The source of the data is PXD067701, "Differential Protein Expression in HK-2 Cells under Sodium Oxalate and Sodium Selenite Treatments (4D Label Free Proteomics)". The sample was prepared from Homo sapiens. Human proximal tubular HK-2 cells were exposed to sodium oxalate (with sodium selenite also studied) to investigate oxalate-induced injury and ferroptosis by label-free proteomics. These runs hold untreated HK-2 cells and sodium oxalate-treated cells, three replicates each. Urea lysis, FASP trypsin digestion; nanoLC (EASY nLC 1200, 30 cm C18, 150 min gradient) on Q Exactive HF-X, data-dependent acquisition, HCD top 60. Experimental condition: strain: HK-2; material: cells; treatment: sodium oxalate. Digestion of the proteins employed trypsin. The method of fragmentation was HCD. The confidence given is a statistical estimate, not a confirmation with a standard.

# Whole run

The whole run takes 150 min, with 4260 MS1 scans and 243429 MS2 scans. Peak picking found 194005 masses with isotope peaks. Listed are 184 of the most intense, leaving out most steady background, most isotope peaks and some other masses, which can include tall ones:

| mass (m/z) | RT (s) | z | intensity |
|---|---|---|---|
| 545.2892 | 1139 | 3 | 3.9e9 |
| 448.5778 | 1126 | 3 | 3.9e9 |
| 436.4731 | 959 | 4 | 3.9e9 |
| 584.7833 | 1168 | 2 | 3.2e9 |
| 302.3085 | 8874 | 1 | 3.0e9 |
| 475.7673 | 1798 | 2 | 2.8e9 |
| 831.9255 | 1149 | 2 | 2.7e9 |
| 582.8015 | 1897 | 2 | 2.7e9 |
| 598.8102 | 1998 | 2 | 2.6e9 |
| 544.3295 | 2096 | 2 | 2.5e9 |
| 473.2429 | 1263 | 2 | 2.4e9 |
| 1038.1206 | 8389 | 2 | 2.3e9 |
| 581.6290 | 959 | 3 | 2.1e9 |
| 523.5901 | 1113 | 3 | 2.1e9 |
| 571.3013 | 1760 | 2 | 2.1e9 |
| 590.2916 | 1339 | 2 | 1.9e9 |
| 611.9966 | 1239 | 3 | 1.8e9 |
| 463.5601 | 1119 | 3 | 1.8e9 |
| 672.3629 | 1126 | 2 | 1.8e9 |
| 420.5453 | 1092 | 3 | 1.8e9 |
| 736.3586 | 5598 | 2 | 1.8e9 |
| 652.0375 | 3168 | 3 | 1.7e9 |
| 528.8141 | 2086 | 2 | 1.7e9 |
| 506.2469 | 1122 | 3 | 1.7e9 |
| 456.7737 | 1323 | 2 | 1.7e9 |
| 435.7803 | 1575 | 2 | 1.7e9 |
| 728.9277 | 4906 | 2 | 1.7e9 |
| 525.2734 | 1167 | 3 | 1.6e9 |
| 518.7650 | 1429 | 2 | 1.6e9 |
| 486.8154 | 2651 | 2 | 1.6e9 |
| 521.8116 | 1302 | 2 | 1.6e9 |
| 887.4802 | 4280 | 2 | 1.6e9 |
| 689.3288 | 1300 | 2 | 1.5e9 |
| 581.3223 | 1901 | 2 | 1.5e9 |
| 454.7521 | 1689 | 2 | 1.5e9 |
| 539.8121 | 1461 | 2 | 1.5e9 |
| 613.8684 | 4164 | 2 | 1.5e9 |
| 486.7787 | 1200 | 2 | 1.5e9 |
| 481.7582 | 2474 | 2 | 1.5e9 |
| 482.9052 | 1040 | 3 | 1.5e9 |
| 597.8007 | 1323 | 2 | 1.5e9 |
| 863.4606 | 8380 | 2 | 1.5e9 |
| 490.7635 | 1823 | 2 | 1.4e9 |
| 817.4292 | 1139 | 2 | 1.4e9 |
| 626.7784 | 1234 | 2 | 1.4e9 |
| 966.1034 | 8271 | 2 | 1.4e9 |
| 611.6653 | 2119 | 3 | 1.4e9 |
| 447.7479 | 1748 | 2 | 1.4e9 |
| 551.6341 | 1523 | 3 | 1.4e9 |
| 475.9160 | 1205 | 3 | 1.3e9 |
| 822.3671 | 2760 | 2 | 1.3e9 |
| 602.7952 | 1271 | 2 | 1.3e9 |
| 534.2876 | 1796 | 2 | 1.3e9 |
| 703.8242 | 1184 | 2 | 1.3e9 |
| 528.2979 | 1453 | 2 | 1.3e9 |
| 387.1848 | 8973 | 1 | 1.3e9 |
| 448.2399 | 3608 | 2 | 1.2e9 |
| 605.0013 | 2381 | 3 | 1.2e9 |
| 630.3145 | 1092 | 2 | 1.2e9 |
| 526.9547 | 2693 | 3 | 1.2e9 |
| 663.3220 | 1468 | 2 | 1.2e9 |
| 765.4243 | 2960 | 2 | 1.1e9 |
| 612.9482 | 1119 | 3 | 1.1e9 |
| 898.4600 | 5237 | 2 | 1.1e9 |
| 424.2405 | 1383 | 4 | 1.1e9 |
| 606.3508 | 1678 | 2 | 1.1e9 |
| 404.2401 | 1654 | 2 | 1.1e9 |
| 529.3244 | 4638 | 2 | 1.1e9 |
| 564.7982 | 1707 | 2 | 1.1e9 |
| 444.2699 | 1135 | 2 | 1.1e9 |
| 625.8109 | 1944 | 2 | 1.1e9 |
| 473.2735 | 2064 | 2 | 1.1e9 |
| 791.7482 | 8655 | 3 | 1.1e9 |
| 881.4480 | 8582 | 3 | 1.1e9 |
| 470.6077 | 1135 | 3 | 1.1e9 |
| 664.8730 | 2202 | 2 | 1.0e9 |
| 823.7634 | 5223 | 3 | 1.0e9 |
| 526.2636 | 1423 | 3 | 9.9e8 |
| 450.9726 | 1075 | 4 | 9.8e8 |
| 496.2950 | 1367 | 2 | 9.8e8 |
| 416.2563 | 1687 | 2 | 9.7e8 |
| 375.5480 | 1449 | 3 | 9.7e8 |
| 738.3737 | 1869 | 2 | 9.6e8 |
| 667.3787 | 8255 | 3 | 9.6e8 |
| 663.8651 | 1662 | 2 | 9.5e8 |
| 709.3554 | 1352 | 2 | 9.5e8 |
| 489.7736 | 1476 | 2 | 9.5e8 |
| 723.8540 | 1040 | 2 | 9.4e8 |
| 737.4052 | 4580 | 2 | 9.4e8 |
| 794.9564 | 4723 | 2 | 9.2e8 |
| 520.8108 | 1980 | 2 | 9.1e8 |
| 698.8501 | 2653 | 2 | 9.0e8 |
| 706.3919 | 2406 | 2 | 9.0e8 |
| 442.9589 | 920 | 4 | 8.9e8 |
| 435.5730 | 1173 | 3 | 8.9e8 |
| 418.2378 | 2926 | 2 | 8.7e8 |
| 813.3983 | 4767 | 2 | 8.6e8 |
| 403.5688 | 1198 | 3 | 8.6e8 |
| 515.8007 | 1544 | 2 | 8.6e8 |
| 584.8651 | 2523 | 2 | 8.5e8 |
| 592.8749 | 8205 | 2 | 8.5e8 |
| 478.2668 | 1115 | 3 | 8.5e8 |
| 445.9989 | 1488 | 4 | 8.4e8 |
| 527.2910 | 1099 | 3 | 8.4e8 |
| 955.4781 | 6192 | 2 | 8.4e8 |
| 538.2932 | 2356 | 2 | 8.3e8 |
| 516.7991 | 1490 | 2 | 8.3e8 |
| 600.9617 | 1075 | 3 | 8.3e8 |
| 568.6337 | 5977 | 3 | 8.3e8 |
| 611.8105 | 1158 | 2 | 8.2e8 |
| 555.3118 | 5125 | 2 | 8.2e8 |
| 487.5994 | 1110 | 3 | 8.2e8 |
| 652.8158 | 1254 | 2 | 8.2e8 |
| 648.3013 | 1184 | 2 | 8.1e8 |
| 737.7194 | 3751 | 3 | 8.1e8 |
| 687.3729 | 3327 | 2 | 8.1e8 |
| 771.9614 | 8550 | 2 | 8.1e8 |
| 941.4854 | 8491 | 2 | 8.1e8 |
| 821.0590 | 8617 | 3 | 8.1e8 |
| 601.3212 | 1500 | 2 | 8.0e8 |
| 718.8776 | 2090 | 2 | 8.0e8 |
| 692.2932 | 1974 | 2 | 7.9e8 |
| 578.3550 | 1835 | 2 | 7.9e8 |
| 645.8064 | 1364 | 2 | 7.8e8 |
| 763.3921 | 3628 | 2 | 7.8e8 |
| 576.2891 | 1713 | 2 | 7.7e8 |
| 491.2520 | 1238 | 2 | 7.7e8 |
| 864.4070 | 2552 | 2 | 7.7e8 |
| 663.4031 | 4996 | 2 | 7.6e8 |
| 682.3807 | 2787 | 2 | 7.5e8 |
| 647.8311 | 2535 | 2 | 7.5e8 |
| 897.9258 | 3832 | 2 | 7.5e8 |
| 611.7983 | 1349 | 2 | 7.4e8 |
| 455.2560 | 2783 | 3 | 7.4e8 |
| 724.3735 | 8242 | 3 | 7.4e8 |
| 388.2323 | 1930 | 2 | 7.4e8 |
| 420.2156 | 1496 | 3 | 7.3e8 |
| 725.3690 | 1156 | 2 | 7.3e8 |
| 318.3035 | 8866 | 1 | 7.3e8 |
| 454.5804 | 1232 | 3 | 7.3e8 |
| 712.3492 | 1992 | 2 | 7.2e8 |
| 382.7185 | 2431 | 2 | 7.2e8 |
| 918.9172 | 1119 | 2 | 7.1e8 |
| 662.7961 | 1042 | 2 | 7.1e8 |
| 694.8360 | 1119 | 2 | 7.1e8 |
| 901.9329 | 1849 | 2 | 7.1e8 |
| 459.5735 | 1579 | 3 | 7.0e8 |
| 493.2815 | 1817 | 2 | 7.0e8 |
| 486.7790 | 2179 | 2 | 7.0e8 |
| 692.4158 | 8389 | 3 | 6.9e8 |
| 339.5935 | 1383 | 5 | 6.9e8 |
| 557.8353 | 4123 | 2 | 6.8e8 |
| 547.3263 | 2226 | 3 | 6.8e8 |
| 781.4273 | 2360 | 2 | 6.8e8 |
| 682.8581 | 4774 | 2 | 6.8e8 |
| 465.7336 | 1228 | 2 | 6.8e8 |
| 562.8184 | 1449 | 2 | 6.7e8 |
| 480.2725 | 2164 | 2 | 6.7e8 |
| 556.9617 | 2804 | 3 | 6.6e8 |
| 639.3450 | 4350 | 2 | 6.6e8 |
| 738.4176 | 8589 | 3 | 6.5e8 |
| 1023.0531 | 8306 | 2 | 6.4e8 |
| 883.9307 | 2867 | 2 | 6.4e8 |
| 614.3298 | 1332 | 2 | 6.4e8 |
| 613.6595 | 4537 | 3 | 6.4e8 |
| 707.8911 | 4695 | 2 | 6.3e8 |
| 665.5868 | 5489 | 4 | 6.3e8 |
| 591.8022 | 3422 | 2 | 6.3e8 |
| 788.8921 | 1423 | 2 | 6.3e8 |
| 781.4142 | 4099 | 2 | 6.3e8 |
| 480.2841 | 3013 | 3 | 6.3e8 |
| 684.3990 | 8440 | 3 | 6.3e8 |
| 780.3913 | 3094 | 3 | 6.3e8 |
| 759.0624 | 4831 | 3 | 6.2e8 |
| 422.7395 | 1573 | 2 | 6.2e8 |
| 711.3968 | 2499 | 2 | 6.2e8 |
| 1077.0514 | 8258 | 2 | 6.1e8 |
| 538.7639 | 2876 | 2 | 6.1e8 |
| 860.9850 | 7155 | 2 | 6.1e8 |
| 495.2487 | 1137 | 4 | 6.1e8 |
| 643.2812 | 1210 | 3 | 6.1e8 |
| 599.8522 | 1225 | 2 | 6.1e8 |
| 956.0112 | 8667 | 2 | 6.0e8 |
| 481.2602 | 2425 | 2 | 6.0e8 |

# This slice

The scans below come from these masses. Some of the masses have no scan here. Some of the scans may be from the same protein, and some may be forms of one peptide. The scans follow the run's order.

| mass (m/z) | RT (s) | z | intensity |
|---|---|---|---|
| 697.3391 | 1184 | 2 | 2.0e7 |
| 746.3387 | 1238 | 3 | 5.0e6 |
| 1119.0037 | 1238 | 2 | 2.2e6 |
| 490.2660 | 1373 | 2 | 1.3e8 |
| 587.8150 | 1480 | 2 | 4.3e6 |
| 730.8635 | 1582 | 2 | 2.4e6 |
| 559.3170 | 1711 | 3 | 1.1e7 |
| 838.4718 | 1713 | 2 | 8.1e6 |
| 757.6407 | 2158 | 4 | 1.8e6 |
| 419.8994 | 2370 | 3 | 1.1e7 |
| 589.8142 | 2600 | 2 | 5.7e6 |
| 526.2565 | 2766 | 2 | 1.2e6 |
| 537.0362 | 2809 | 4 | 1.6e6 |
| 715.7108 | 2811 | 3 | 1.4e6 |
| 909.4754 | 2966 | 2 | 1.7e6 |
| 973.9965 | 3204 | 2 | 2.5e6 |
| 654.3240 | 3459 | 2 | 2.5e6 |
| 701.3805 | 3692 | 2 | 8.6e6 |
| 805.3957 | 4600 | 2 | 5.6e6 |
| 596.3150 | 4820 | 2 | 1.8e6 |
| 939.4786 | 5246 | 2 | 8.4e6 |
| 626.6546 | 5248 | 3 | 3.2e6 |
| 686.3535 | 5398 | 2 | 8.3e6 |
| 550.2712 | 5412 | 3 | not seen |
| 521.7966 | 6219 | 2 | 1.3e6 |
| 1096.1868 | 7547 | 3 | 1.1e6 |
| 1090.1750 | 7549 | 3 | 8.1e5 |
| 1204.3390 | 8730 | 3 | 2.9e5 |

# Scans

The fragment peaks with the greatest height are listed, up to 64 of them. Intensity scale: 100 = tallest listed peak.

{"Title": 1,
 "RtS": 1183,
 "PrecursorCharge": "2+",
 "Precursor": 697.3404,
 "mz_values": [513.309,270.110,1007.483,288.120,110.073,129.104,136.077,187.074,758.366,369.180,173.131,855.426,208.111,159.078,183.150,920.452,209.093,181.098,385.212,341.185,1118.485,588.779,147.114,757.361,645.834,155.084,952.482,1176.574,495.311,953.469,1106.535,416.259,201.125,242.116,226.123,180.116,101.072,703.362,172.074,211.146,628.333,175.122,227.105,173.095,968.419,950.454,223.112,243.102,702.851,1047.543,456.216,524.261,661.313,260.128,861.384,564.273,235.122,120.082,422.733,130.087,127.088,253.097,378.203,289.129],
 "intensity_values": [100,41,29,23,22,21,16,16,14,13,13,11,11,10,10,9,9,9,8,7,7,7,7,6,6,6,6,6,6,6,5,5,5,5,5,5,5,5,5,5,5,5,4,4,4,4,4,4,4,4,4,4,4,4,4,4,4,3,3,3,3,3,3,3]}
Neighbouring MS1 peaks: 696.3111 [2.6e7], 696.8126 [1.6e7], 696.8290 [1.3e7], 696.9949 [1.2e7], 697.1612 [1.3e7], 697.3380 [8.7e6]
Hits:
- DATVSYEDPPTAK (prob. 0.99)
Source protein: RNA-binding protein EWS (EWSR1, Q01844)
Peak labels:
m/z 513.309: y5
m/z 270.110: b3-H2O
m/z 1007.483: y9
m/z 288.120: b3
m/z 129.104: y1-H2O
m/z 136.077: immonium Y
m/z 187.074: b2
m/z 369.180: b4-H2O
m/z 159.078: a2
m/z 920.452: y8
m/z 147.114: y1
m/z 757.361: y7
m/z 155.084: int. AT-H2O
m/z 1106.535: y10
m/z 416.259: y4
m/z 201.125: y2-NH3
m/z 628.333: y6
m/z 173.095: int. AT
m/z 456.216: b5-H2O
m/z 260.128: a3
m/z 130.087: y1-NH3

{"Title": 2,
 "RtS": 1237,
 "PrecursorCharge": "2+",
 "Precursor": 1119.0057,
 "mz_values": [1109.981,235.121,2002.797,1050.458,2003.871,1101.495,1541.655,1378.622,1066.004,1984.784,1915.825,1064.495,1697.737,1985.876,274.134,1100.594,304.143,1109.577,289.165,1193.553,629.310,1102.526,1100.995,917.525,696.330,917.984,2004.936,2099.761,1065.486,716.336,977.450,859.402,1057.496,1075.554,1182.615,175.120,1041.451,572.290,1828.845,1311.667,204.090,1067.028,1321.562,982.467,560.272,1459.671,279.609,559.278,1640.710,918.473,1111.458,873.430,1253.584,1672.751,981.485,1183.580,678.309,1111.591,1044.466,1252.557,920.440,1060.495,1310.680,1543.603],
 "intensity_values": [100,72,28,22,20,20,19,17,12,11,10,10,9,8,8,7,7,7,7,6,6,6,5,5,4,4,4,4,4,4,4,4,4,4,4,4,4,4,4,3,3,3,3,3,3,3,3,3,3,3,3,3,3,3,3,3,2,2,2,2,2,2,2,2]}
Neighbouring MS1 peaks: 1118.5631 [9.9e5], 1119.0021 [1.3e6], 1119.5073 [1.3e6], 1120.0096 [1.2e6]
Hits:
- HPSSMGVYGQESGGFSGPGENR (prob. 0.99)
Source protein: RNA-binding protein EWS (EWSR1, Q01844)
Peak labels:
m/z 1109.981: p-H2O^2
m/z 235.121: b2
m/z 1050.458: y21^2
m/z 1541.655: y15
m/z 1378.622: y14
m/z 1915.825: y19
m/z 1064.495: y11
m/z 1697.737: y17
m/z 1985.876: y20-NH3
m/z 304.143: b3-H2O
m/z 289.165: y2
m/z 629.310: y6
m/z 696.330: b7
m/z 716.336: y7
m/z 977.450: y10
m/z 175.120: y1
m/z 1041.451: y21-H2O^2
m/z 572.290: y5
m/z 1321.562: y13
m/z 1640.710: y16
m/z 678.309: b7-H2O
m/z 1044.466: b10
m/z 920.440: y9

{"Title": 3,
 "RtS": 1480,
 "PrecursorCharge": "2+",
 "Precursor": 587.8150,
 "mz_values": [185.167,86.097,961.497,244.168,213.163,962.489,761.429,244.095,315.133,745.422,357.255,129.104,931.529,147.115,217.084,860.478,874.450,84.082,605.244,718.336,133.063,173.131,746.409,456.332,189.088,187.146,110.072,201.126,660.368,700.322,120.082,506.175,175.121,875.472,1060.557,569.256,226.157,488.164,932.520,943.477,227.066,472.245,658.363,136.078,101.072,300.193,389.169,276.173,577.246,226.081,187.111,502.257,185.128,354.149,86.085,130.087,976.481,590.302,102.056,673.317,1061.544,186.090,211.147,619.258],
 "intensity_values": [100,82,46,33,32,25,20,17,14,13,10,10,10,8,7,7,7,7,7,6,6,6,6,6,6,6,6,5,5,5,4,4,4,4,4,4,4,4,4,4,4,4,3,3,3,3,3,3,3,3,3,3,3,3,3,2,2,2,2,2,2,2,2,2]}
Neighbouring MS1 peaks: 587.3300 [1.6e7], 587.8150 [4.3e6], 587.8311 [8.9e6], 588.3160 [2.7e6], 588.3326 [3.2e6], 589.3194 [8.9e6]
Hits:
- DQAVTAALETR (prob. 0.98)
Source protein: Glutathione hydrolase 1 proenzyme (GGT1, P19440) (or a close relative)
Peak labels:
m/z 86.097: immonium L/I
m/z 761.429: y7
m/z 244.095: b2
m/z 315.133: b3
m/z 931.529: y9
m/z 660.368: y6
m/z 175.121: y1
m/z 227.066: b2-NH3
m/z 101.072: immonium Q
m/z 276.173: y2
m/z 226.081: b2-H2O
m/z 102.056: immonium E

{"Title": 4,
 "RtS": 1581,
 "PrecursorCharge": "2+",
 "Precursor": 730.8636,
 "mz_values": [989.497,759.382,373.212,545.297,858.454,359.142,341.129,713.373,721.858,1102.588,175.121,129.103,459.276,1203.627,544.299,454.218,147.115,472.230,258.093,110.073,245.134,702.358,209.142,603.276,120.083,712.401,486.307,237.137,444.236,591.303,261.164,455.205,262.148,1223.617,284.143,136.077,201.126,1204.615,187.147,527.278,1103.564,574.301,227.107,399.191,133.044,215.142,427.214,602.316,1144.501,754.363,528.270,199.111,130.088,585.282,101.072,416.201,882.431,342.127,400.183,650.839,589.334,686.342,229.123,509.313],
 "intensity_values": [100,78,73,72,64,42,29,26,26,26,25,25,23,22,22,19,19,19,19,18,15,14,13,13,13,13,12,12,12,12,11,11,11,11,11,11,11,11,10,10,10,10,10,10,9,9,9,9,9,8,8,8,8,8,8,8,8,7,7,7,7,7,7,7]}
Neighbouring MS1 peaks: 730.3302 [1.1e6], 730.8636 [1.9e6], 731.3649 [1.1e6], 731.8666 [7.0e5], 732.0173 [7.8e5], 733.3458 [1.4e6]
Hits:
- C[Carbamidomethyl]PTIMVGQDGQVR (prob. 0.99)
Source protein: Glutathione hydrolase 1 proenzyme (GGT1, P19440) (or a close relative)
Peak labels:
m/z 989.497: y9
m/z 759.382: y7
m/z 858.454: y8
m/z 359.142: b3
m/z 341.129: b3-H2O
m/z 721.858: p-H2O^2
m/z 1102.588: y10
m/z 175.121: y1
m/z 459.276: y4
m/z 1203.627: y11
m/z 454.218: b4-H2O
m/z 472.230: b4
m/z 258.093: b2
m/z 245.134: int. IM
m/z 702.358: y6
m/z 603.276: b5
m/z 444.236: a4
m/z 187.147: int. TI-CO
m/z 574.301: y5
m/z 133.044: a1
m/z 215.142: int. TI
m/z 602.316: y11^2
m/z 199.111: int. PT
m/z 101.072: immonium Q
m/z 416.201: int. MVGQ
m/z 650.839: y12^2

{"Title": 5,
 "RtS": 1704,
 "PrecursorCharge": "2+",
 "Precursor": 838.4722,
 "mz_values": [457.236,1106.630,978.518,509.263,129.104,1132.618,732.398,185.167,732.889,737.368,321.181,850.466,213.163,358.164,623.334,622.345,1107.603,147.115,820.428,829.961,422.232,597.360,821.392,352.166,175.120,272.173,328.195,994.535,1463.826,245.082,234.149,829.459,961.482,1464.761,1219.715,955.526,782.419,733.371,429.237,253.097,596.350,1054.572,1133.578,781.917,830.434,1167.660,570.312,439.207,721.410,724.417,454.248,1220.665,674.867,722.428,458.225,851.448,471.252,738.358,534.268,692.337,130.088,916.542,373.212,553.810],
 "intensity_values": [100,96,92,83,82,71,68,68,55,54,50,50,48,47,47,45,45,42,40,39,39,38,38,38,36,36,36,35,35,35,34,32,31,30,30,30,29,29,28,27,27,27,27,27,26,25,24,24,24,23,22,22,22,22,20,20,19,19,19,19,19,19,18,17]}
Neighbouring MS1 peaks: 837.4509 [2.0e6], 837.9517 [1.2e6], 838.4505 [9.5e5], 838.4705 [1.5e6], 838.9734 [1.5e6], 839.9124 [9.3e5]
Hits:
- IVDELKQEVISTSSK (prob. 0.99)
Source protein: Small ribosomal subunit protein RACK1 (RACK1, P63244)
Peak labels:
m/z 457.236: b4
m/z 1106.630: y10
m/z 978.518: y9
m/z 509.263: y5
m/z 129.104: y1-H2O
m/z 732.398: y13^2
m/z 185.167: a2
m/z 321.181: y3
m/z 850.466: y8
m/z 213.163: b2
m/z 358.164: int. DEL
m/z 622.345: y6
m/z 147.115: y1
m/z 829.961: p-NH3^2
m/z 422.232: y4
m/z 328.195: b3
m/z 234.149: y2
m/z 829.459: p-H2O^2
m/z 961.482: y9-NH3
m/z 1219.715: y11
m/z 955.526: b8
m/z 782.419: y14^2 13C
m/z 429.237: a4
m/z 1054.572: b9
m/z 781.917: y14^2
m/z 1167.660: b10
m/z 570.312: b5
m/z 721.410: y7
m/z 674.867: y12^2
m/z 130.088: y1-NH3
m/z 553.810: y10^2

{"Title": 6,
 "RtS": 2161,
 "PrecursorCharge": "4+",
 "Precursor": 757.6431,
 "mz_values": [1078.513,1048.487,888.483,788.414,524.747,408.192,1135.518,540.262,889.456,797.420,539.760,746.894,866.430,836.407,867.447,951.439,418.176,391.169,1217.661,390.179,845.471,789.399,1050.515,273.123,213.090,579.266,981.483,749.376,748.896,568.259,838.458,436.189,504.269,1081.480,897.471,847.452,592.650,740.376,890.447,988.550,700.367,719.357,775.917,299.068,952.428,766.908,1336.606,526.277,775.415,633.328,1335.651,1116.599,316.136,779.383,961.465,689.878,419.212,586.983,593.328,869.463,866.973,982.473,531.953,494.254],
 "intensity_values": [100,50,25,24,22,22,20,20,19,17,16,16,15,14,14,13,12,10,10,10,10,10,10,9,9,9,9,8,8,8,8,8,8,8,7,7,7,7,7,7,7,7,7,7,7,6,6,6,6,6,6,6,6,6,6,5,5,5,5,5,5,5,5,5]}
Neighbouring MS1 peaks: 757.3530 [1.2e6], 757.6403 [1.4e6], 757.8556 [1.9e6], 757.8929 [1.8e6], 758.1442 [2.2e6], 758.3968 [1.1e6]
Hits:
- LK[Carbamyl]TNHIGHTGYLNTVTVSPDGSLC[Carbamidomethyl]ASGGK (prob. 0.25)
Source protein: Small ribosomal subunit protein RACK1 (RACK1, P63244), if the peptide is right
Peak labels:
m/z 1048.487: y11
m/z 888.483: b16-H2O^2
m/z 788.414: b14-H2O^2
m/z 524.747: y11^2
m/z 1135.518: y12
m/z 797.420: b14^2
m/z 746.894: b13^2
m/z 836.407: y9
m/z 951.439: y10
m/z 273.123: int. ASGG
m/z 579.266: y6
m/z 568.259: y12^2
m/z 838.458: b15-NH3^2
m/z 897.471: b16^2
m/z 633.328: b11^2
m/z 1335.651: y14
m/z 779.383: y8
m/z 689.878: b12^2
m/z 531.953: b14^3

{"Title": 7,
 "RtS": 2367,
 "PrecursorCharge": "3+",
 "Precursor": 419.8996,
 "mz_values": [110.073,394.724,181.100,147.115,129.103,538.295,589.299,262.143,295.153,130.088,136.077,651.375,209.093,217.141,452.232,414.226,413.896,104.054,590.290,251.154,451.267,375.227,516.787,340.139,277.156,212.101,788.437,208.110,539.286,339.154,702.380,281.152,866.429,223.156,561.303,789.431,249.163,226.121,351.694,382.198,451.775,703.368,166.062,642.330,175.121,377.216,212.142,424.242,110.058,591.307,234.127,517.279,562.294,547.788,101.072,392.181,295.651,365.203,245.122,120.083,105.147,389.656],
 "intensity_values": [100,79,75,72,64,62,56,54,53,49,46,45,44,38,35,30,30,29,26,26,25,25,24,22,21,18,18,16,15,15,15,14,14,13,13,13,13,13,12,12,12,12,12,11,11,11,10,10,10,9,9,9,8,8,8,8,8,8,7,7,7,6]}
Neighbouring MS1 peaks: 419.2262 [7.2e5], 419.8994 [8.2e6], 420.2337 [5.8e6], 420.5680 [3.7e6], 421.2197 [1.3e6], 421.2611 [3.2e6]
Hits:
- QPMIHIYLDK (prob. 0.99)
Source protein: RNA-binding protein EWS (EWSR1, Q01844)
Peak labels:
m/z 110.073: immonium H
m/z 394.724: y6^2
m/z 147.115: y1
m/z 129.103: y1-H2O
m/z 538.295: y4
m/z 589.299: b5-H2O
m/z 262.143: y2
m/z 295.153: b5-H2O^2
m/z 130.088: y1-NH3
m/z 136.077: immonium Y
m/z 651.375: y5
m/z 209.093: b2-NH3
m/z 452.232: b4-H2O
m/z 414.226: p-NH3^3
m/z 413.896: p-H2O^3
m/z 104.054: immonium M
m/z 590.290: b5-NH3
m/z 251.154: int. IH
m/z 451.267: y7^2
m/z 375.227: y3
m/z 516.787: y8^2
m/z 340.139: b3-NH3
m/z 277.156: int. IY
m/z 788.437: y6
m/z 208.110: b2-H2O
m/z 339.154: b3-H2O
m/z 702.380: b6-H2O
m/z 866.429: b7-NH3
m/z 223.156: int. IH-CO
m/z 249.163: int. IY-CO
m/z 226.121: b2
m/z 351.694: b6-H2O^2
m/z 382.198: int. MIH
m/z 703.368: b6-NH3
m/z 101.072: a1
m/z 295.651: b5-NH3^2

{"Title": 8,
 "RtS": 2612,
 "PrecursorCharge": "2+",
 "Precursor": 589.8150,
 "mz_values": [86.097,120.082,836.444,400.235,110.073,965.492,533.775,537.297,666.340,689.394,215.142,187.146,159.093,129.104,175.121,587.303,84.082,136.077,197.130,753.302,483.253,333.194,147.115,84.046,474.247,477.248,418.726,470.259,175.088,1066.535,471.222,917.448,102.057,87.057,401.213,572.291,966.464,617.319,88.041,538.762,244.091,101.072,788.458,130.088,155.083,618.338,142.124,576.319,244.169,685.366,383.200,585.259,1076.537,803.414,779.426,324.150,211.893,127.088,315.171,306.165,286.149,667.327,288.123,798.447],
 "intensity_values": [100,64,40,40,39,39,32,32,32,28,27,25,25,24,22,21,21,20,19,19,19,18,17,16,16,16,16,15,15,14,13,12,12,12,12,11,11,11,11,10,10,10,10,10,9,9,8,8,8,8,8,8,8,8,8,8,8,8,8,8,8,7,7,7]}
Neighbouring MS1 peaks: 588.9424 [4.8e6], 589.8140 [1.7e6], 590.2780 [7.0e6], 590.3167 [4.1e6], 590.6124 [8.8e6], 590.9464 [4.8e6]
Hits:
- ENFVALATGEK (prob. 0.55)
Source protein: Peptidyl-prolyl cis-trans isomerase C (PPIC, P45877), if the peptide is right
Peak labels:
m/z 86.097: immonium L/I
m/z 120.082: immonium F
m/z 689.394: y7
m/z 129.104: y1-H2O
m/z 84.082: immonium K-NH3
m/z 147.115: y1
m/z 84.046: immonium E-H2O
m/z 102.057: a1
m/z 87.057: immonium N
m/z 244.091: b2
m/z 788.458: y8
m/z 130.088: y1-NH3
m/z 618.338: y6
m/z 315.171: y3-H2O
m/z 288.123: int. TGE

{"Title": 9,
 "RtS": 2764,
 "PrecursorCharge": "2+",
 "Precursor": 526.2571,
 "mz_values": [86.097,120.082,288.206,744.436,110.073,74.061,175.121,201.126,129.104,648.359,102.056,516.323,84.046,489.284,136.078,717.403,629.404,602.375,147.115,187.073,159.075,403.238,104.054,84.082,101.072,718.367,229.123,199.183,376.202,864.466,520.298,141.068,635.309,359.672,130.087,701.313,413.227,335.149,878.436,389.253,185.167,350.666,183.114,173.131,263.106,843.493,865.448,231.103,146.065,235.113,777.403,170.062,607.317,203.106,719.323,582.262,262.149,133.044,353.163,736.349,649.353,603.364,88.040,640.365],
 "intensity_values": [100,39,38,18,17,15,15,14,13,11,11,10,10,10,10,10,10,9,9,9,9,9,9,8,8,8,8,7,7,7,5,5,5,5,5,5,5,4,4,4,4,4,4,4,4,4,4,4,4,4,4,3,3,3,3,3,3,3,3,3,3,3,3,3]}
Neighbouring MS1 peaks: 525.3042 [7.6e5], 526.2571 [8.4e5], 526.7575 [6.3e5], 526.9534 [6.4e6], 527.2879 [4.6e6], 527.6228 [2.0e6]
Hits:
- [Acetyl]-MTEQMTLR (prob. 0.99)
Source protein: Small ribosomal subunit protein RACK1 (RACK1, P63244)
Peak labels:
m/z 86.097: immonium L/I
m/z 288.206: y2
m/z 74.061: immonium T
m/z 175.121: y1
m/z 648.359: y5
m/z 102.056: immonium E
m/z 84.046: immonium E-H2O
m/z 104.054: immonium M
m/z 101.072: immonium Q
m/z 520.298: y4
m/z 389.253: y3
m/z 146.065: a1
m/z 777.403: y6

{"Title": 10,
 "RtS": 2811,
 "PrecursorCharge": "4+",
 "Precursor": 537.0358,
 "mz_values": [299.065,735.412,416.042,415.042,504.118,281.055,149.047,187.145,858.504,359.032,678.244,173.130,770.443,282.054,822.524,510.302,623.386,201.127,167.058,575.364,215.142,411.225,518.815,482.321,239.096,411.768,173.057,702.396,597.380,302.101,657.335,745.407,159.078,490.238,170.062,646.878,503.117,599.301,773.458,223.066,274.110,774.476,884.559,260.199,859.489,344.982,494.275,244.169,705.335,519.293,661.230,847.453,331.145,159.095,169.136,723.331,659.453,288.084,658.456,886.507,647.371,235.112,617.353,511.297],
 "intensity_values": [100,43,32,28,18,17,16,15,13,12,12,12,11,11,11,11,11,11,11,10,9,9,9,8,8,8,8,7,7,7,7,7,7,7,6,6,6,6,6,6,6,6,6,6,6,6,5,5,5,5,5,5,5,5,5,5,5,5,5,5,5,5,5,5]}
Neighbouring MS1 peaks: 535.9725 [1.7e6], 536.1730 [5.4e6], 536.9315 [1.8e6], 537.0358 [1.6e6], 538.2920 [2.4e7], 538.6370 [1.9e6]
Hits:
- GMSADYEEILDVPKPQKPK (prob. 0.90)
Source protein: Zinc finger CCHC domain-containing protein 9 (ZCCHC9, Q8N567)
Peak labels:
m/z 822.524: y7
m/z 510.302: y9-NH3^2
m/z 623.386: y11-NH3^2
m/z 575.364: y10^2
m/z 518.815: y9^2
m/z 411.768: y7^2
m/z 597.380: y5
m/z 244.169: y2

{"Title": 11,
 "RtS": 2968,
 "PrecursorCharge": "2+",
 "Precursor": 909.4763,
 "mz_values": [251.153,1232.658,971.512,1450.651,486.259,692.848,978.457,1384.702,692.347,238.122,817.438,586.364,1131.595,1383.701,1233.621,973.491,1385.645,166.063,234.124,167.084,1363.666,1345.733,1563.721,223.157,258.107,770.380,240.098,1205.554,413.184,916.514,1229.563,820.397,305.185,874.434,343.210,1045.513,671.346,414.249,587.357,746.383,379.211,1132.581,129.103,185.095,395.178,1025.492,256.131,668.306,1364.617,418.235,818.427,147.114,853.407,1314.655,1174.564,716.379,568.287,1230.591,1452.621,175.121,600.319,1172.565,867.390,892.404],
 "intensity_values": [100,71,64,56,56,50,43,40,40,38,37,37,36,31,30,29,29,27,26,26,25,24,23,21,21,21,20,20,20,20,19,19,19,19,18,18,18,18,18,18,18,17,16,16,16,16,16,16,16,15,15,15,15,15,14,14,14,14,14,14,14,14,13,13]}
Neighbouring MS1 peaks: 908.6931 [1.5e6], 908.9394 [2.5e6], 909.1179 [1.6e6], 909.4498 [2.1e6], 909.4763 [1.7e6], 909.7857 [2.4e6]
Hits:
- EQSQITSQVTGQIGWR (prob. 0.99)
Source protein: AP-2 complex subunit mu (AP2M1, Q96CW1)
Peak labels:
m/z 1232.658: y11
m/z 1384.702: b13-NH3 13C
m/z 817.438: y7
m/z 1131.595: y10
m/z 1383.701: b13-NH3
m/z 1345.733: y12
m/z 258.107: b2
m/z 240.098: b2-H2O
m/z 916.514: y8
m/z 716.379: y6
m/z 568.287: b5-H2O
m/z 175.121: y1

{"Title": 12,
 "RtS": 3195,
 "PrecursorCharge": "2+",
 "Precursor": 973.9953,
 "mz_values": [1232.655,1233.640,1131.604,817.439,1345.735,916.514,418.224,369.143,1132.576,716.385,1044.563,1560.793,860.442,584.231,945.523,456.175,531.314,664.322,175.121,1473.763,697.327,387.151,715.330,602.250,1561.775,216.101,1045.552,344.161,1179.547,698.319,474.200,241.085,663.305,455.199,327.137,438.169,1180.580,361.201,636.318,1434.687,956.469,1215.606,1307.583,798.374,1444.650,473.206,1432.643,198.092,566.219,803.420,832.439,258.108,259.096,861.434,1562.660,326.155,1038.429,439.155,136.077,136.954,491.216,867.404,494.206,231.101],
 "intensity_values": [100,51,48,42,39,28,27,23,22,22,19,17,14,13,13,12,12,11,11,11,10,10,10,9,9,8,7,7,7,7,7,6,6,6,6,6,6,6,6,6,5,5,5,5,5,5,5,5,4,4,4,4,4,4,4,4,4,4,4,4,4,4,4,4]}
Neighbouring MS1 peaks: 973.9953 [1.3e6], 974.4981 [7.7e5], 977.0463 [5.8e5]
Relative to scan 11, this peptide measures about 129.04 Da heavier. The peaks in common include scan 11's y1, y6, y7, y8, y10, y11 and y12. Shifted by that mass: that scan's b2 to 387.151 (b3 here).
Hits:
- EEQSQITSQVTGQIGWR (prob. 0.99)
Source protein: AP-2 complex subunit mu (AP2M1, Q96CW1)
Peak labels:
m/z 1232.655: y11
m/z 1131.604: y10
m/z 817.439: y7
m/z 1345.735: y12
m/z 916.514: y8
m/z 418.224: y3
m/z 369.143: b3-H2O
m/z 716.385: y6
m/z 1044.563: y9
m/z 1560.793: y14
m/z 584.231: b5-H2O
m/z 456.175: b4-H2O
m/z 531.314: y4
m/z 175.121: y1
m/z 1473.763: y13
m/z 697.327: b6-H2O
m/z 387.151: b3
m/z 715.330: b6
m/z 602.250: b5
m/z 216.101: int. QS
m/z 344.161: int. QSQ
m/z 698.319: b6-NH3
m/z 241.085: b2-H2O
m/z 361.201: y2
m/z 1215.606: y11-NH3
m/z 798.374: b7-H2O
m/z 473.206: int. EQSQ
m/z 259.096: b2
m/z 231.101: a2

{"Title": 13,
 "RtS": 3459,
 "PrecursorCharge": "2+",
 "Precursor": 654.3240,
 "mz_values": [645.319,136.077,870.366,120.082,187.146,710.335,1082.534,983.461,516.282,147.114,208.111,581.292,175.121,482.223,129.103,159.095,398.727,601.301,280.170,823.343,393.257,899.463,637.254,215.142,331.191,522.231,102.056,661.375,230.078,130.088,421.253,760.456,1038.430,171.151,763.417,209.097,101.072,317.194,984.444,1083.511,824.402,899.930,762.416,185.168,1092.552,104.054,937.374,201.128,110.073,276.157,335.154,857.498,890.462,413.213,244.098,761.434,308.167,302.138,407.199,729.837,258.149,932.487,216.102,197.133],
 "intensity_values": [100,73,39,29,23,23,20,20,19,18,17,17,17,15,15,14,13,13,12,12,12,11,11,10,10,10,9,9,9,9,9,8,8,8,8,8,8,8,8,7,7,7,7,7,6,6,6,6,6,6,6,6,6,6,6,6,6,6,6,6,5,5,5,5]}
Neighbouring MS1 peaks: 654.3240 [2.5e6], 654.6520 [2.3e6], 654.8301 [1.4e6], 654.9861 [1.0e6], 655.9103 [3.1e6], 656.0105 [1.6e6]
Hits:
- QPVLC[Carbamidomethyl]EVFC[Carbamidomethyl]R (prob. 0.99)
Source protein: Glutathione hydrolase 1 proenzyme (GGT1, P19440) (or a close relative)
Peak labels:
m/z 645.319: p-H2O^2
m/z 870.366: y6
m/z 120.082: immonium F
m/z 710.335: y5
m/z 1082.534: y8
m/z 983.461: y7
m/z 208.111: b2-H2O
m/z 581.292: y4
m/z 175.121: y1
m/z 482.223: y3
m/z 102.056: immonium E
m/z 421.253: b4-NH3
m/z 209.097: b2-NH3
m/z 101.072: a1
m/z 335.154: y2
m/z 308.167: b3-NH3

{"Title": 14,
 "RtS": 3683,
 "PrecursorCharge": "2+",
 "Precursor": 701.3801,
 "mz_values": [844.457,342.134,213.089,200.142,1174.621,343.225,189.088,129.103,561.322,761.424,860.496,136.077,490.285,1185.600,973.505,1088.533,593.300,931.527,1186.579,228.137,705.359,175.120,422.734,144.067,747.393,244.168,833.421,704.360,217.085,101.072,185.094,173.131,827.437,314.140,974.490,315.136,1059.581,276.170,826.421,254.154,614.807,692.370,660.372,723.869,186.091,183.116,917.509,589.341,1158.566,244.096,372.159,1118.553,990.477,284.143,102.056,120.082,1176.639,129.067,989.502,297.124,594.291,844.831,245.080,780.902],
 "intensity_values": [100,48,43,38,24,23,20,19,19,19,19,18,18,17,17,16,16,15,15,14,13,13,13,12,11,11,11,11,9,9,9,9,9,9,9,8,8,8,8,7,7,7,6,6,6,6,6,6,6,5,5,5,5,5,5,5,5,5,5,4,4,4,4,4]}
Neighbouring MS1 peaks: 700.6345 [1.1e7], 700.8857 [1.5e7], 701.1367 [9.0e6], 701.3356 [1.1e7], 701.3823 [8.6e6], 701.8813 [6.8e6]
Against scan 3, the neutral mass is about 227.13 Da heavier. The peaks in common include scan 3's y1, y2, y6, y7 and y9.
Hits:
- NIDQAVTAALETR (prob. 0.99)
Source protein: Glutathione hydrolase 1 proenzyme (GGT1, P19440) (or a close relative)
Peak labels:
m/z 200.142: a2
m/z 1174.621: y11
m/z 761.424: y7
m/z 860.496: y8
m/z 931.527: y9
m/z 228.137: b2
m/z 175.120: y1
m/z 101.072: immonium Q
m/z 315.136: int. DQA
m/z 1059.581: y10
m/z 276.170: y2
m/z 692.370: p-H2O^2
m/z 660.372: y6
m/z 589.341: y5
m/z 102.056: immonium E
Likely co-fragmented peptide: DTPDEPWAFPAR (2+), giving b2 217.085, b3 314.140, y4 490.285, y5 561.322, y7 844.457, y8 973.505, y9 1088.533

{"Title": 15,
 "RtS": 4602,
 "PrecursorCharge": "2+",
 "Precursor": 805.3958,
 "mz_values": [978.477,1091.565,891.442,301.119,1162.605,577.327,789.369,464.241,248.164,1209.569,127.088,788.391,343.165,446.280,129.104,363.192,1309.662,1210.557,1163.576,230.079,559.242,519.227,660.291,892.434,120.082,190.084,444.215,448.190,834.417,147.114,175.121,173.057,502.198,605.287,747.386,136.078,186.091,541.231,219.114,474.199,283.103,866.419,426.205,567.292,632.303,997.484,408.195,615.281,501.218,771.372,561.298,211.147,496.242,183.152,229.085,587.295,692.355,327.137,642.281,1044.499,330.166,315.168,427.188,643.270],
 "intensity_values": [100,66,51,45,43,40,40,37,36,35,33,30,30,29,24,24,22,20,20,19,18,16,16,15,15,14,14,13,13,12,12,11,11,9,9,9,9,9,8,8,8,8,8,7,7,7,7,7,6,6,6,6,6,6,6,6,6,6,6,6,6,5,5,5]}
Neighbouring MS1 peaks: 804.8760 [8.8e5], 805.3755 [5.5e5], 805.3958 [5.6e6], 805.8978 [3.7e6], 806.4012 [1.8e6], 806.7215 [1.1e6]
Hits:
- DGQFALSGSWDGTLR (prob. 0.99)
Source protein: Small ribosomal subunit protein RACK1 (RACK1, P63244)
Peak labels:
m/z 978.477: y9
m/z 1091.565: y10
m/z 891.442: y8
m/z 301.119: b3
m/z 1162.605: y11
m/z 446.280: y4
m/z 1309.662: y12
m/z 519.227: b5
m/z 120.082: immonium F
m/z 448.190: b4
m/z 834.417: y7
m/z 175.121: y1
m/z 173.057: b2
m/z 502.198: b5-NH3
m/z 747.386: y6
m/z 186.091: int. GQ
m/z 219.114: int. FA
m/z 283.103: b3-H2O
m/z 632.303: b6
m/z 615.281: b6-NH3
m/z 501.218: b5-H2O
m/z 561.298: y5

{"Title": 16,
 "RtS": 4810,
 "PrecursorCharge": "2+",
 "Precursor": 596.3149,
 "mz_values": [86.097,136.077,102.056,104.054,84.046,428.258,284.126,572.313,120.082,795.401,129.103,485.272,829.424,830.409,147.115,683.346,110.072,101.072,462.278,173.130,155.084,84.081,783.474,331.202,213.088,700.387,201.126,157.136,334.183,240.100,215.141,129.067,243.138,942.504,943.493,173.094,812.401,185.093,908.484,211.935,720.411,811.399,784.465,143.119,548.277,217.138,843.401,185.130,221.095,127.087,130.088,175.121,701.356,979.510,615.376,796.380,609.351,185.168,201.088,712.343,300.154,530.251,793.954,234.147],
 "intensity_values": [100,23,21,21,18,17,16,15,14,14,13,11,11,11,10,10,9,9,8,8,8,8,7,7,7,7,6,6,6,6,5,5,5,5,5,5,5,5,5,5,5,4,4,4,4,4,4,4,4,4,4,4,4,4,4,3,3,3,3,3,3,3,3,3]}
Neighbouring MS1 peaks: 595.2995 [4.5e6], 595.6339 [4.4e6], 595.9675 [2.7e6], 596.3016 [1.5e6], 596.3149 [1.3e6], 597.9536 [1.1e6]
Hits:
- DPALGEFPFAK (prob. 0.99)
Source protein: Zinc finger CCHC domain-containing protein 9 (ZCCHC9, Q8N567)
Peak labels:
m/z 86.097: immonium L/I
m/z 102.056: immonium E
m/z 84.046: immonium E-H2O
m/z 284.126: b3
m/z 120.082: immonium F
m/z 795.401: y7
m/z 129.103: y1-H2O
m/z 147.115: y1
m/z 462.278: y4
m/z 84.081: immonium K-NH3
m/z 213.088: b2
m/z 201.126: y2-NH3
m/z 185.093: a2
m/z 908.484: y8
m/z 130.088: y1-NH3
m/z 979.510: y9
m/z 609.351: y5
m/z 712.343: b7-H2O

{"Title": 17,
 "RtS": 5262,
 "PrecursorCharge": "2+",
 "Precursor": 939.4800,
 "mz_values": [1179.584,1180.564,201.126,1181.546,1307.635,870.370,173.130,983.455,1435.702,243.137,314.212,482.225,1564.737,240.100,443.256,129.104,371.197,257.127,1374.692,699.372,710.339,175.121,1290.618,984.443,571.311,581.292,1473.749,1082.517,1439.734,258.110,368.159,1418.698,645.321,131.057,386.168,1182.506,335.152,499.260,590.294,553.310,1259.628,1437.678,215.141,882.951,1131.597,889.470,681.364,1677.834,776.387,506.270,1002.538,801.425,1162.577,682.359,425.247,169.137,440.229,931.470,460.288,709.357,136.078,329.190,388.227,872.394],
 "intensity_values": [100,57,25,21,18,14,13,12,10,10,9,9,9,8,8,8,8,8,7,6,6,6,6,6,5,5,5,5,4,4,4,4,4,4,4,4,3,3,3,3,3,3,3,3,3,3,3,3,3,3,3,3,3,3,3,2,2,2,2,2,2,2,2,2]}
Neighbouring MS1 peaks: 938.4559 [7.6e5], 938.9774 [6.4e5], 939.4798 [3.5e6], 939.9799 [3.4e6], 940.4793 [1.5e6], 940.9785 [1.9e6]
Relative to scan 13, the neutral mass is about 570.31 Da heavier. Shared peaks include that scan's y1, y2, y3, y4, y5, y6, y7 and y8.
Hits:
- TVIEQQPVLC[Carbamidomethyl]EVFC[Carbamidomethyl]R (prob. 0.99)
Source protein: Glutathione hydrolase 1 proenzyme (GGT1, P19440) (or a close relative)
Peak labels:
m/z 1179.584: y9
m/z 201.126: b2
m/z 1307.635: y10
m/z 870.370: y6
m/z 173.130: a2
m/z 983.455: y7
m/z 1435.702: y11
m/z 243.137: int. IE
m/z 314.212: b3
m/z 482.225: y3
m/z 1564.737: y12
m/z 240.100: int. EQ-H2O
m/z 443.256: b4
m/z 371.197: int. IEQ
m/z 257.127: int. QQ
m/z 699.372: b6
m/z 710.339: y5
m/z 175.121: y1
m/z 1290.618: y10-NH3
m/z 571.311: b5
m/z 581.292: y4
m/z 1082.517: y8
m/z 258.110: int. EQ
m/z 1418.698: y11-NH3
m/z 645.321: y10-H2O^2
m/z 335.152: y2
m/z 499.260: int. IEQQ
m/z 590.294: y9^2
m/z 553.310: b5-H2O
m/z 215.141: int. IE-CO
m/z 681.364: b6-H2O
m/z 1677.834: y13
m/z 682.359: b6-NH3
m/z 425.247: b4-H2O
m/z 709.357: y11-H2O^2

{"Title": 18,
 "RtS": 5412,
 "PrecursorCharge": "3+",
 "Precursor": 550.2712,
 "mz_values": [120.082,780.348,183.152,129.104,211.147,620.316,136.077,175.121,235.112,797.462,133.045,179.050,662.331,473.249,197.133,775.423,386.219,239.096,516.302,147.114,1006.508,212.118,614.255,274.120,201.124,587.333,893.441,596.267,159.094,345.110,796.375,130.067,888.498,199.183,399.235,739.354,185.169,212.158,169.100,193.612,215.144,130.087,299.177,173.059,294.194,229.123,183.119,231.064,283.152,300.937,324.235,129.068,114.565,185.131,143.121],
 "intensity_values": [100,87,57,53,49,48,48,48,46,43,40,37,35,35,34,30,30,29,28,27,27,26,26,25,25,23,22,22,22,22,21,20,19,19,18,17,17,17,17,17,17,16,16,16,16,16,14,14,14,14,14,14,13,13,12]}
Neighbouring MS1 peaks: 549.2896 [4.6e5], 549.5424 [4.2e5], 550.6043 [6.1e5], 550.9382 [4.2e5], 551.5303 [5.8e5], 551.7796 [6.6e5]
Hits:
- DGGDIINALC[Carbamidomethyl]FSPNR (prob. 0.99)
Source protein: Small ribosomal subunit protein RACK1 (RACK1, P63244)
Peak labels:
m/z 120.082: immonium F
m/z 780.348: y6
m/z 620.316: y5
m/z 175.121: y1
m/z 133.045: immonium C(cam)
m/z 473.249: y4
m/z 386.219: y3
m/z 893.441: y7
m/z 345.110: b4
m/z 193.612: y3^2
m/z 299.177: int. INA
m/z 173.059: b2

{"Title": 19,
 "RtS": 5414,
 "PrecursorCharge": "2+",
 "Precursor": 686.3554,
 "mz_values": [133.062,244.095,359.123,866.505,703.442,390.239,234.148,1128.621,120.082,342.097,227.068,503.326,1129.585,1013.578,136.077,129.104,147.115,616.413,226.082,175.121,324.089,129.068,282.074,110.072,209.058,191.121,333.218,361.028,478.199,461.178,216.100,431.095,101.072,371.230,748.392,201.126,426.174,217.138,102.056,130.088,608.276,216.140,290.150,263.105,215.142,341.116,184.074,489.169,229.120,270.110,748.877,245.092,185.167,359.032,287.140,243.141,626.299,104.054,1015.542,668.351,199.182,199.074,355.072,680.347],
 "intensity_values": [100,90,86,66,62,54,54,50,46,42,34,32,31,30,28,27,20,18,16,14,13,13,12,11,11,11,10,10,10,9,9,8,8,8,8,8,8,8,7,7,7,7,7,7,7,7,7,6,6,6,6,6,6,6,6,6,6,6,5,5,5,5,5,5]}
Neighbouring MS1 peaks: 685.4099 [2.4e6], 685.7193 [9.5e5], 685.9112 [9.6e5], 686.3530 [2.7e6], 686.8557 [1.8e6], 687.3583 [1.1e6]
Hits:
- DQDFYSLLGVSK (prob. 0.99)
Source protein: DnaJ homolog subfamily C member 10 (DNAJC10, Q8IXB1)
Peak labels:
m/z 244.095: b2
m/z 359.123: b3
m/z 866.505: y8
m/z 703.442: y7
m/z 390.239: y4
m/z 234.148: y2
m/z 1128.621: y10
m/z 120.082: immonium F
m/z 342.097: b3-NH3
m/z 227.068: b2-NH3
m/z 503.326: y5
m/z 1013.578: y9
m/z 136.077: immonium Y
m/z 129.104: y1-H2O
m/z 147.115: y1
m/z 616.413: y6
m/z 226.082: b2-H2O
m/z 333.218: y3
m/z 216.100: a2
m/z 101.072: immonium Q
m/z 201.126: int. SL
m/z 130.088: y1-NH3
m/z 216.140: y2-H2O
m/z 263.105: int. DF
m/z 341.116: b3-H2O
m/z 489.169: b4-NH3

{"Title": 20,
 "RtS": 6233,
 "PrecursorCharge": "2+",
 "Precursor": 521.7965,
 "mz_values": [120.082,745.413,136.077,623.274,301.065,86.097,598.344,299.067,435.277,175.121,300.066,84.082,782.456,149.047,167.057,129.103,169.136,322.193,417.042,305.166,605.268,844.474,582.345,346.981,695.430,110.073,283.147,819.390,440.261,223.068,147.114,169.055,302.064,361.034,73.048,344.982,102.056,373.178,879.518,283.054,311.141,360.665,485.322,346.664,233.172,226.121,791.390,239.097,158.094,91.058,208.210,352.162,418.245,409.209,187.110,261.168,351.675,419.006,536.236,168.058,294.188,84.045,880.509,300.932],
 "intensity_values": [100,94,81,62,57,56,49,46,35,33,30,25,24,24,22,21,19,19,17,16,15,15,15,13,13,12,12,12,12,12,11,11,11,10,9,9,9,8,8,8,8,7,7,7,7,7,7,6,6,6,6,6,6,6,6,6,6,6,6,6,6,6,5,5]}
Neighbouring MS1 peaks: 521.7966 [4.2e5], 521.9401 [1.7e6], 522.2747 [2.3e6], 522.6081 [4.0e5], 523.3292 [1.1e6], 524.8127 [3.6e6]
Hits:
- YPSLFIFR (prob. 0.99)
Source protein: DnaJ homolog subfamily C member 10 (DNAJC10, Q8IXB1)
Peak labels:
m/z 120.082: immonium F
m/z 136.077: immonium Y
m/z 86.097: immonium L/I
m/z 435.277: y3
m/z 175.121: y1
m/z 782.456: y6
m/z 322.193: y2
m/z 305.166: y2-NH3
m/z 582.345: y4
m/z 695.430: y5
m/z 440.261: y7^2
m/z 879.518: y7
m/z 158.094: y1-NH3
m/z 418.245: y3-NH3

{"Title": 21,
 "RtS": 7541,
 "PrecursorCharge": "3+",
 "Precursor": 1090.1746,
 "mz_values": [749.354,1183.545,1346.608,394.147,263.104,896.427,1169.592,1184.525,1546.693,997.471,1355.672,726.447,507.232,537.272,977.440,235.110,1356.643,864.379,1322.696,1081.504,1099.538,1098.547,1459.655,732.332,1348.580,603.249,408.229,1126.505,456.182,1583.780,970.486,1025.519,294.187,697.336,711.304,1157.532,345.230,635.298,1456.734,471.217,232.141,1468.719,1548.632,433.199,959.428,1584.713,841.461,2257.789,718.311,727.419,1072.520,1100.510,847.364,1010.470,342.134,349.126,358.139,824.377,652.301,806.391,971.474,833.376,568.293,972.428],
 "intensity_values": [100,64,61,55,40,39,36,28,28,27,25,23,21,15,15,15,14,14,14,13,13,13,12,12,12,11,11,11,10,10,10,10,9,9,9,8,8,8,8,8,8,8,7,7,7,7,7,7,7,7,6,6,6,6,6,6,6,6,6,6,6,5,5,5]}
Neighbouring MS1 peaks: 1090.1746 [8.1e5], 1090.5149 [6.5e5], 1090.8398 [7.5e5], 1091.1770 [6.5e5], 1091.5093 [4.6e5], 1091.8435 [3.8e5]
Hits:
- DFMIQGGDITTGDGTGGVSIYGETFPDENFK (prob. 0.99)
Source protein: Peptidyl-prolyl cis-trans isomerase C (PPIC, P45877)
Peak labels:
m/z 749.354: y6
m/z 1183.545: y10
m/z 1346.608: y11
m/z 394.147: b3
m/z 263.104: b2
m/z 896.427: y7
m/z 1546.693: y13
m/z 997.471: y8
m/z 507.232: b4
m/z 537.272: y4
m/z 977.440: b9
m/z 235.110: a2
m/z 864.379: b8
m/z 1459.655: y12
m/z 732.332: y6-NH3
m/z 603.249: int. PDENF
m/z 408.229: y3
m/z 1126.505: y9
m/z 294.187: y2
m/z 635.298: b5
m/z 959.428: b9-H2O
m/z 342.134: int. PDE
m/z 358.139: int. QGGD
m/z 652.301: y5

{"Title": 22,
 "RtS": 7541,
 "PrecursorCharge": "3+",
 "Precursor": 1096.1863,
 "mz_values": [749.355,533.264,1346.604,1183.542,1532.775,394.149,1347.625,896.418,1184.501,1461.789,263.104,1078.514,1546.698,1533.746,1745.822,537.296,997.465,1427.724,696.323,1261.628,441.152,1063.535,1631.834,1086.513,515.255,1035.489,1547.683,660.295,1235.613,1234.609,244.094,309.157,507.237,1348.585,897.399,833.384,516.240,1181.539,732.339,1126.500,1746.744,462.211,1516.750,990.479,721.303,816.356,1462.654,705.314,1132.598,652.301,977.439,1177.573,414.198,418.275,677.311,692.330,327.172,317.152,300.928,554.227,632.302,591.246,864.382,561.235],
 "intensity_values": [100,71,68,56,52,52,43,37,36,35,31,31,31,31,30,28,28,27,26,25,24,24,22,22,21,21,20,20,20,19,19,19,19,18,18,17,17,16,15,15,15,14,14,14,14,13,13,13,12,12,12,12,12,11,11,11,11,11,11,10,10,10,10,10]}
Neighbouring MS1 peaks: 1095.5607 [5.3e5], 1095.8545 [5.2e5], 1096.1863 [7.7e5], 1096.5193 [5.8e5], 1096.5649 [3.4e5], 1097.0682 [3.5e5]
Hits:
- DFM[Oxidation]IQGGDITTGDGTGGVSIYGETFPDENFK as its M+2 isotope (prob. 0.90)
Source protein: Peptidyl-prolyl cis-trans isomerase C (PPIC, P45877)
Peak labels:
m/z 749.355: y6
m/z 1346.604: y11
m/z 1183.542: y10
m/z 896.418: y7
m/z 263.104: b2
m/z 1546.698: y13
m/z 997.465: y8
m/z 732.339: y6-NH3
m/z 1126.500: y9
m/z 816.356: b8-CH4SO
m/z 652.301: y5

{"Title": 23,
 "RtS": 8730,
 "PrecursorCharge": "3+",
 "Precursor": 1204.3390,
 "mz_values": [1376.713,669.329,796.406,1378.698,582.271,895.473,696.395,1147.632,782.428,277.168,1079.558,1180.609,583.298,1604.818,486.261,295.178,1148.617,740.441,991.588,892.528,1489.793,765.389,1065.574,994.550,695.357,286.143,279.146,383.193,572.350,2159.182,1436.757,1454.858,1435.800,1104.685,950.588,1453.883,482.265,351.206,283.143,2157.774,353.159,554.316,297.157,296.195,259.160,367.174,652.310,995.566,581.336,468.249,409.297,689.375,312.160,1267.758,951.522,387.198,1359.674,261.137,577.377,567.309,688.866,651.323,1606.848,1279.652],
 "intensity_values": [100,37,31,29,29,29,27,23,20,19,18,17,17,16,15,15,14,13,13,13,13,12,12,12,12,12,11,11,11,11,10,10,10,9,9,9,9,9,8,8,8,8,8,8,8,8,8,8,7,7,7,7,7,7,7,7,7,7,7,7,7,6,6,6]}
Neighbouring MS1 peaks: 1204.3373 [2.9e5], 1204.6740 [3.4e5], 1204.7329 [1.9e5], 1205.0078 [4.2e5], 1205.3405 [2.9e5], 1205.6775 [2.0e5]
Hits:
- VADLSPIPVVLYSVPANTGLDLPVDAVVTLSQHPN (prob. 0.99)
Source protein: 4-hydroxy-2-oxoglutarate aldolase, mitochondrial (HOGA1, Q86XE5)
Peak labels:
m/z 1376.713: y13
m/z 796.406: y7
m/z 582.271: y5
m/z 895.473: y8
m/z 696.395: b7
m/z 1079.558: y21^2
m/z 1180.609: y11
m/z 583.298: b6
m/z 1604.818: y15
m/z 486.261: b5
m/z 991.588: b10
m/z 892.528: b9
m/z 1489.793: y14
m/z 1065.574: y10
m/z 994.550: y9
m/z 695.357: y6
m/z 286.143: b3
m/z 383.193: int. PVDA
m/z 572.350: int. PVVLY
m/z 1435.800: b14-H2O
m/z 1104.685: b11
m/z 482.265: int. PVDAV
m/z 283.143: int. PAN
m/z 353.159: int. SQH
m/z 367.174: y3
m/z 581.336: int. PVDAVV
m/z 468.249: b5-H2O
m/z 1267.758: b12
m/z 1359.674: y13-NH3
m/z 688.866: y13^2
m/z 1606.848: y31^2
m/z 1279.652: y12

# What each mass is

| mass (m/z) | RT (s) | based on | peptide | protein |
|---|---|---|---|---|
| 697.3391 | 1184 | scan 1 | DATVSYEDPPTAK | EWSR1 |
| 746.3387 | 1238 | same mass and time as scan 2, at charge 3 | HPSSMGVYGQESGGFSGPGENR | EWSR1 |
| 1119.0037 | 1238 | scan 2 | HPSSMGVYGQESGGFSGPGENR | EWSR1 |
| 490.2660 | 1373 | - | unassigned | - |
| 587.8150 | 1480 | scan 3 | DQAVTAALETR | GGT1 (or a close relative) |
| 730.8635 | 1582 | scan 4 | C[Carbamidomethyl]PTIMVGQDGQVR | GGT1 (or a close relative) |
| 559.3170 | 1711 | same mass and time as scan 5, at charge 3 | IVDELKQEVISTSSK | RACK1 |
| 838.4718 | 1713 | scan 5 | IVDELKQEVISTSSK | RACK1 |
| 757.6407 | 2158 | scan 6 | LK[Carbamyl]TNHIGHTGYLNTVTVSPDGSLC[Carbamidomethyl]ASGGK (only a guess) | RACK1, if the peptide is right |
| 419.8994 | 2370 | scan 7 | QPMIHIYLDK | EWSR1 |
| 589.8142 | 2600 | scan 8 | ENFVALATGEK (uncertain) | PPIC, if the peptide is right |
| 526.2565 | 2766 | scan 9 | [Acetyl]-MTEQMTLR | RACK1 |
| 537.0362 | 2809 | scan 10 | GMSADYEEILDVPKPQKPK | ZCCHC9 |
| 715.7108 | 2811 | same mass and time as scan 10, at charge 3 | GMSADYEEILDVPKPQKPK | ZCCHC9 |
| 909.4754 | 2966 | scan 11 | EQSQITSQVTGQIGWR | AP2M1 |
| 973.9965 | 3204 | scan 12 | EEQSQITSQVTGQIGWR | AP2M1 |
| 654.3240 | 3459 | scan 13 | QPVLC[Carbamidomethyl]EVFC[Carbamidomethyl]R | GGT1 (or a close relative) |
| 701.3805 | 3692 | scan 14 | NIDQAVTAALETR | GGT1 (or a close relative) |
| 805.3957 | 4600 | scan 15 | DGQFALSGSWDGTLR | RACK1 |
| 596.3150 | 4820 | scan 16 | DPALGEFPFAK | ZCCHC9 |
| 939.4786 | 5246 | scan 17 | TVIEQQPVLC[Carbamidomethyl]EVFC[Carbamidomethyl]R | GGT1 (or a close relative) |
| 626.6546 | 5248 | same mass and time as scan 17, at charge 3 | TVIEQQPVLC[Carbamidomethyl]EVFC[Carbamidomethyl]R | GGT1 (or a close relative) |
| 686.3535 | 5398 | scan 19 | DQDFYSLLGVSK | DNAJC10 |
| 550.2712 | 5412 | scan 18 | DGGDIINALC[Carbamidomethyl]FSPNR | RACK1 |
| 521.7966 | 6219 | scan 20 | YPSLFIFR | DNAJC10 |
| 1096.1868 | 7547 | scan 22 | DFM[Oxidation]IQGGDITTGDGTGGVSIYGETFPDENFK as its M+2 isotope | PPIC |
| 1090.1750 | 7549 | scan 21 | DFMIQGGDITTGDGTGGVSIYGETFPDENFK | PPIC |
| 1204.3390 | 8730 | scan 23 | VADLSPIPVVLYSVPANTGLDLPVDAVVTLSQHPN | HOGA1 |

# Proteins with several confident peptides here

- Scans 1, 2 and 7: 3 peptides of RNA-binding protein EWS (EWSR1, Q01844). These scans cover residues 271-292, 395-404 and 412-424 of its 656 residues.
- Scans 3, 4, 13, 14 and 17: 5 peptides of Glutathione hydrolase 1 proenzyme (GGT1, P19440). These scans cover residues 183-197, 454-466 and 518-530 of its 569 residues. Each could also come from a close relative.
- Scans 5, 9, 15 and 18: 4 peptides of Small ribosomal subunit protein RACK1 (RACK1, P63244). These scans cover residues 1-8, 74-88, 231-245 and 266-280 of its 317 residues. Scan 6 may belong here too.
- Scans 10 and 16: 2 peptides of Zinc finger CCHC domain-containing protein 9 (ZCCHC9, Q8N567). These scans cover residues 175-185 and 244-262 of its 271 residues.
- Scans 11 and 12: 2 peptides of AP-2 complex subunit mu (AP2M1, Q96CW1). These scans cover residues 146-162 of its 435 residues.
- Scans 19 and 20: 2 peptides of DnaJ homolog subfamily C member 10 (DNAJC10, Q8IXB1). These scans cover residues 33-44 and 201-208 of its 793 residues.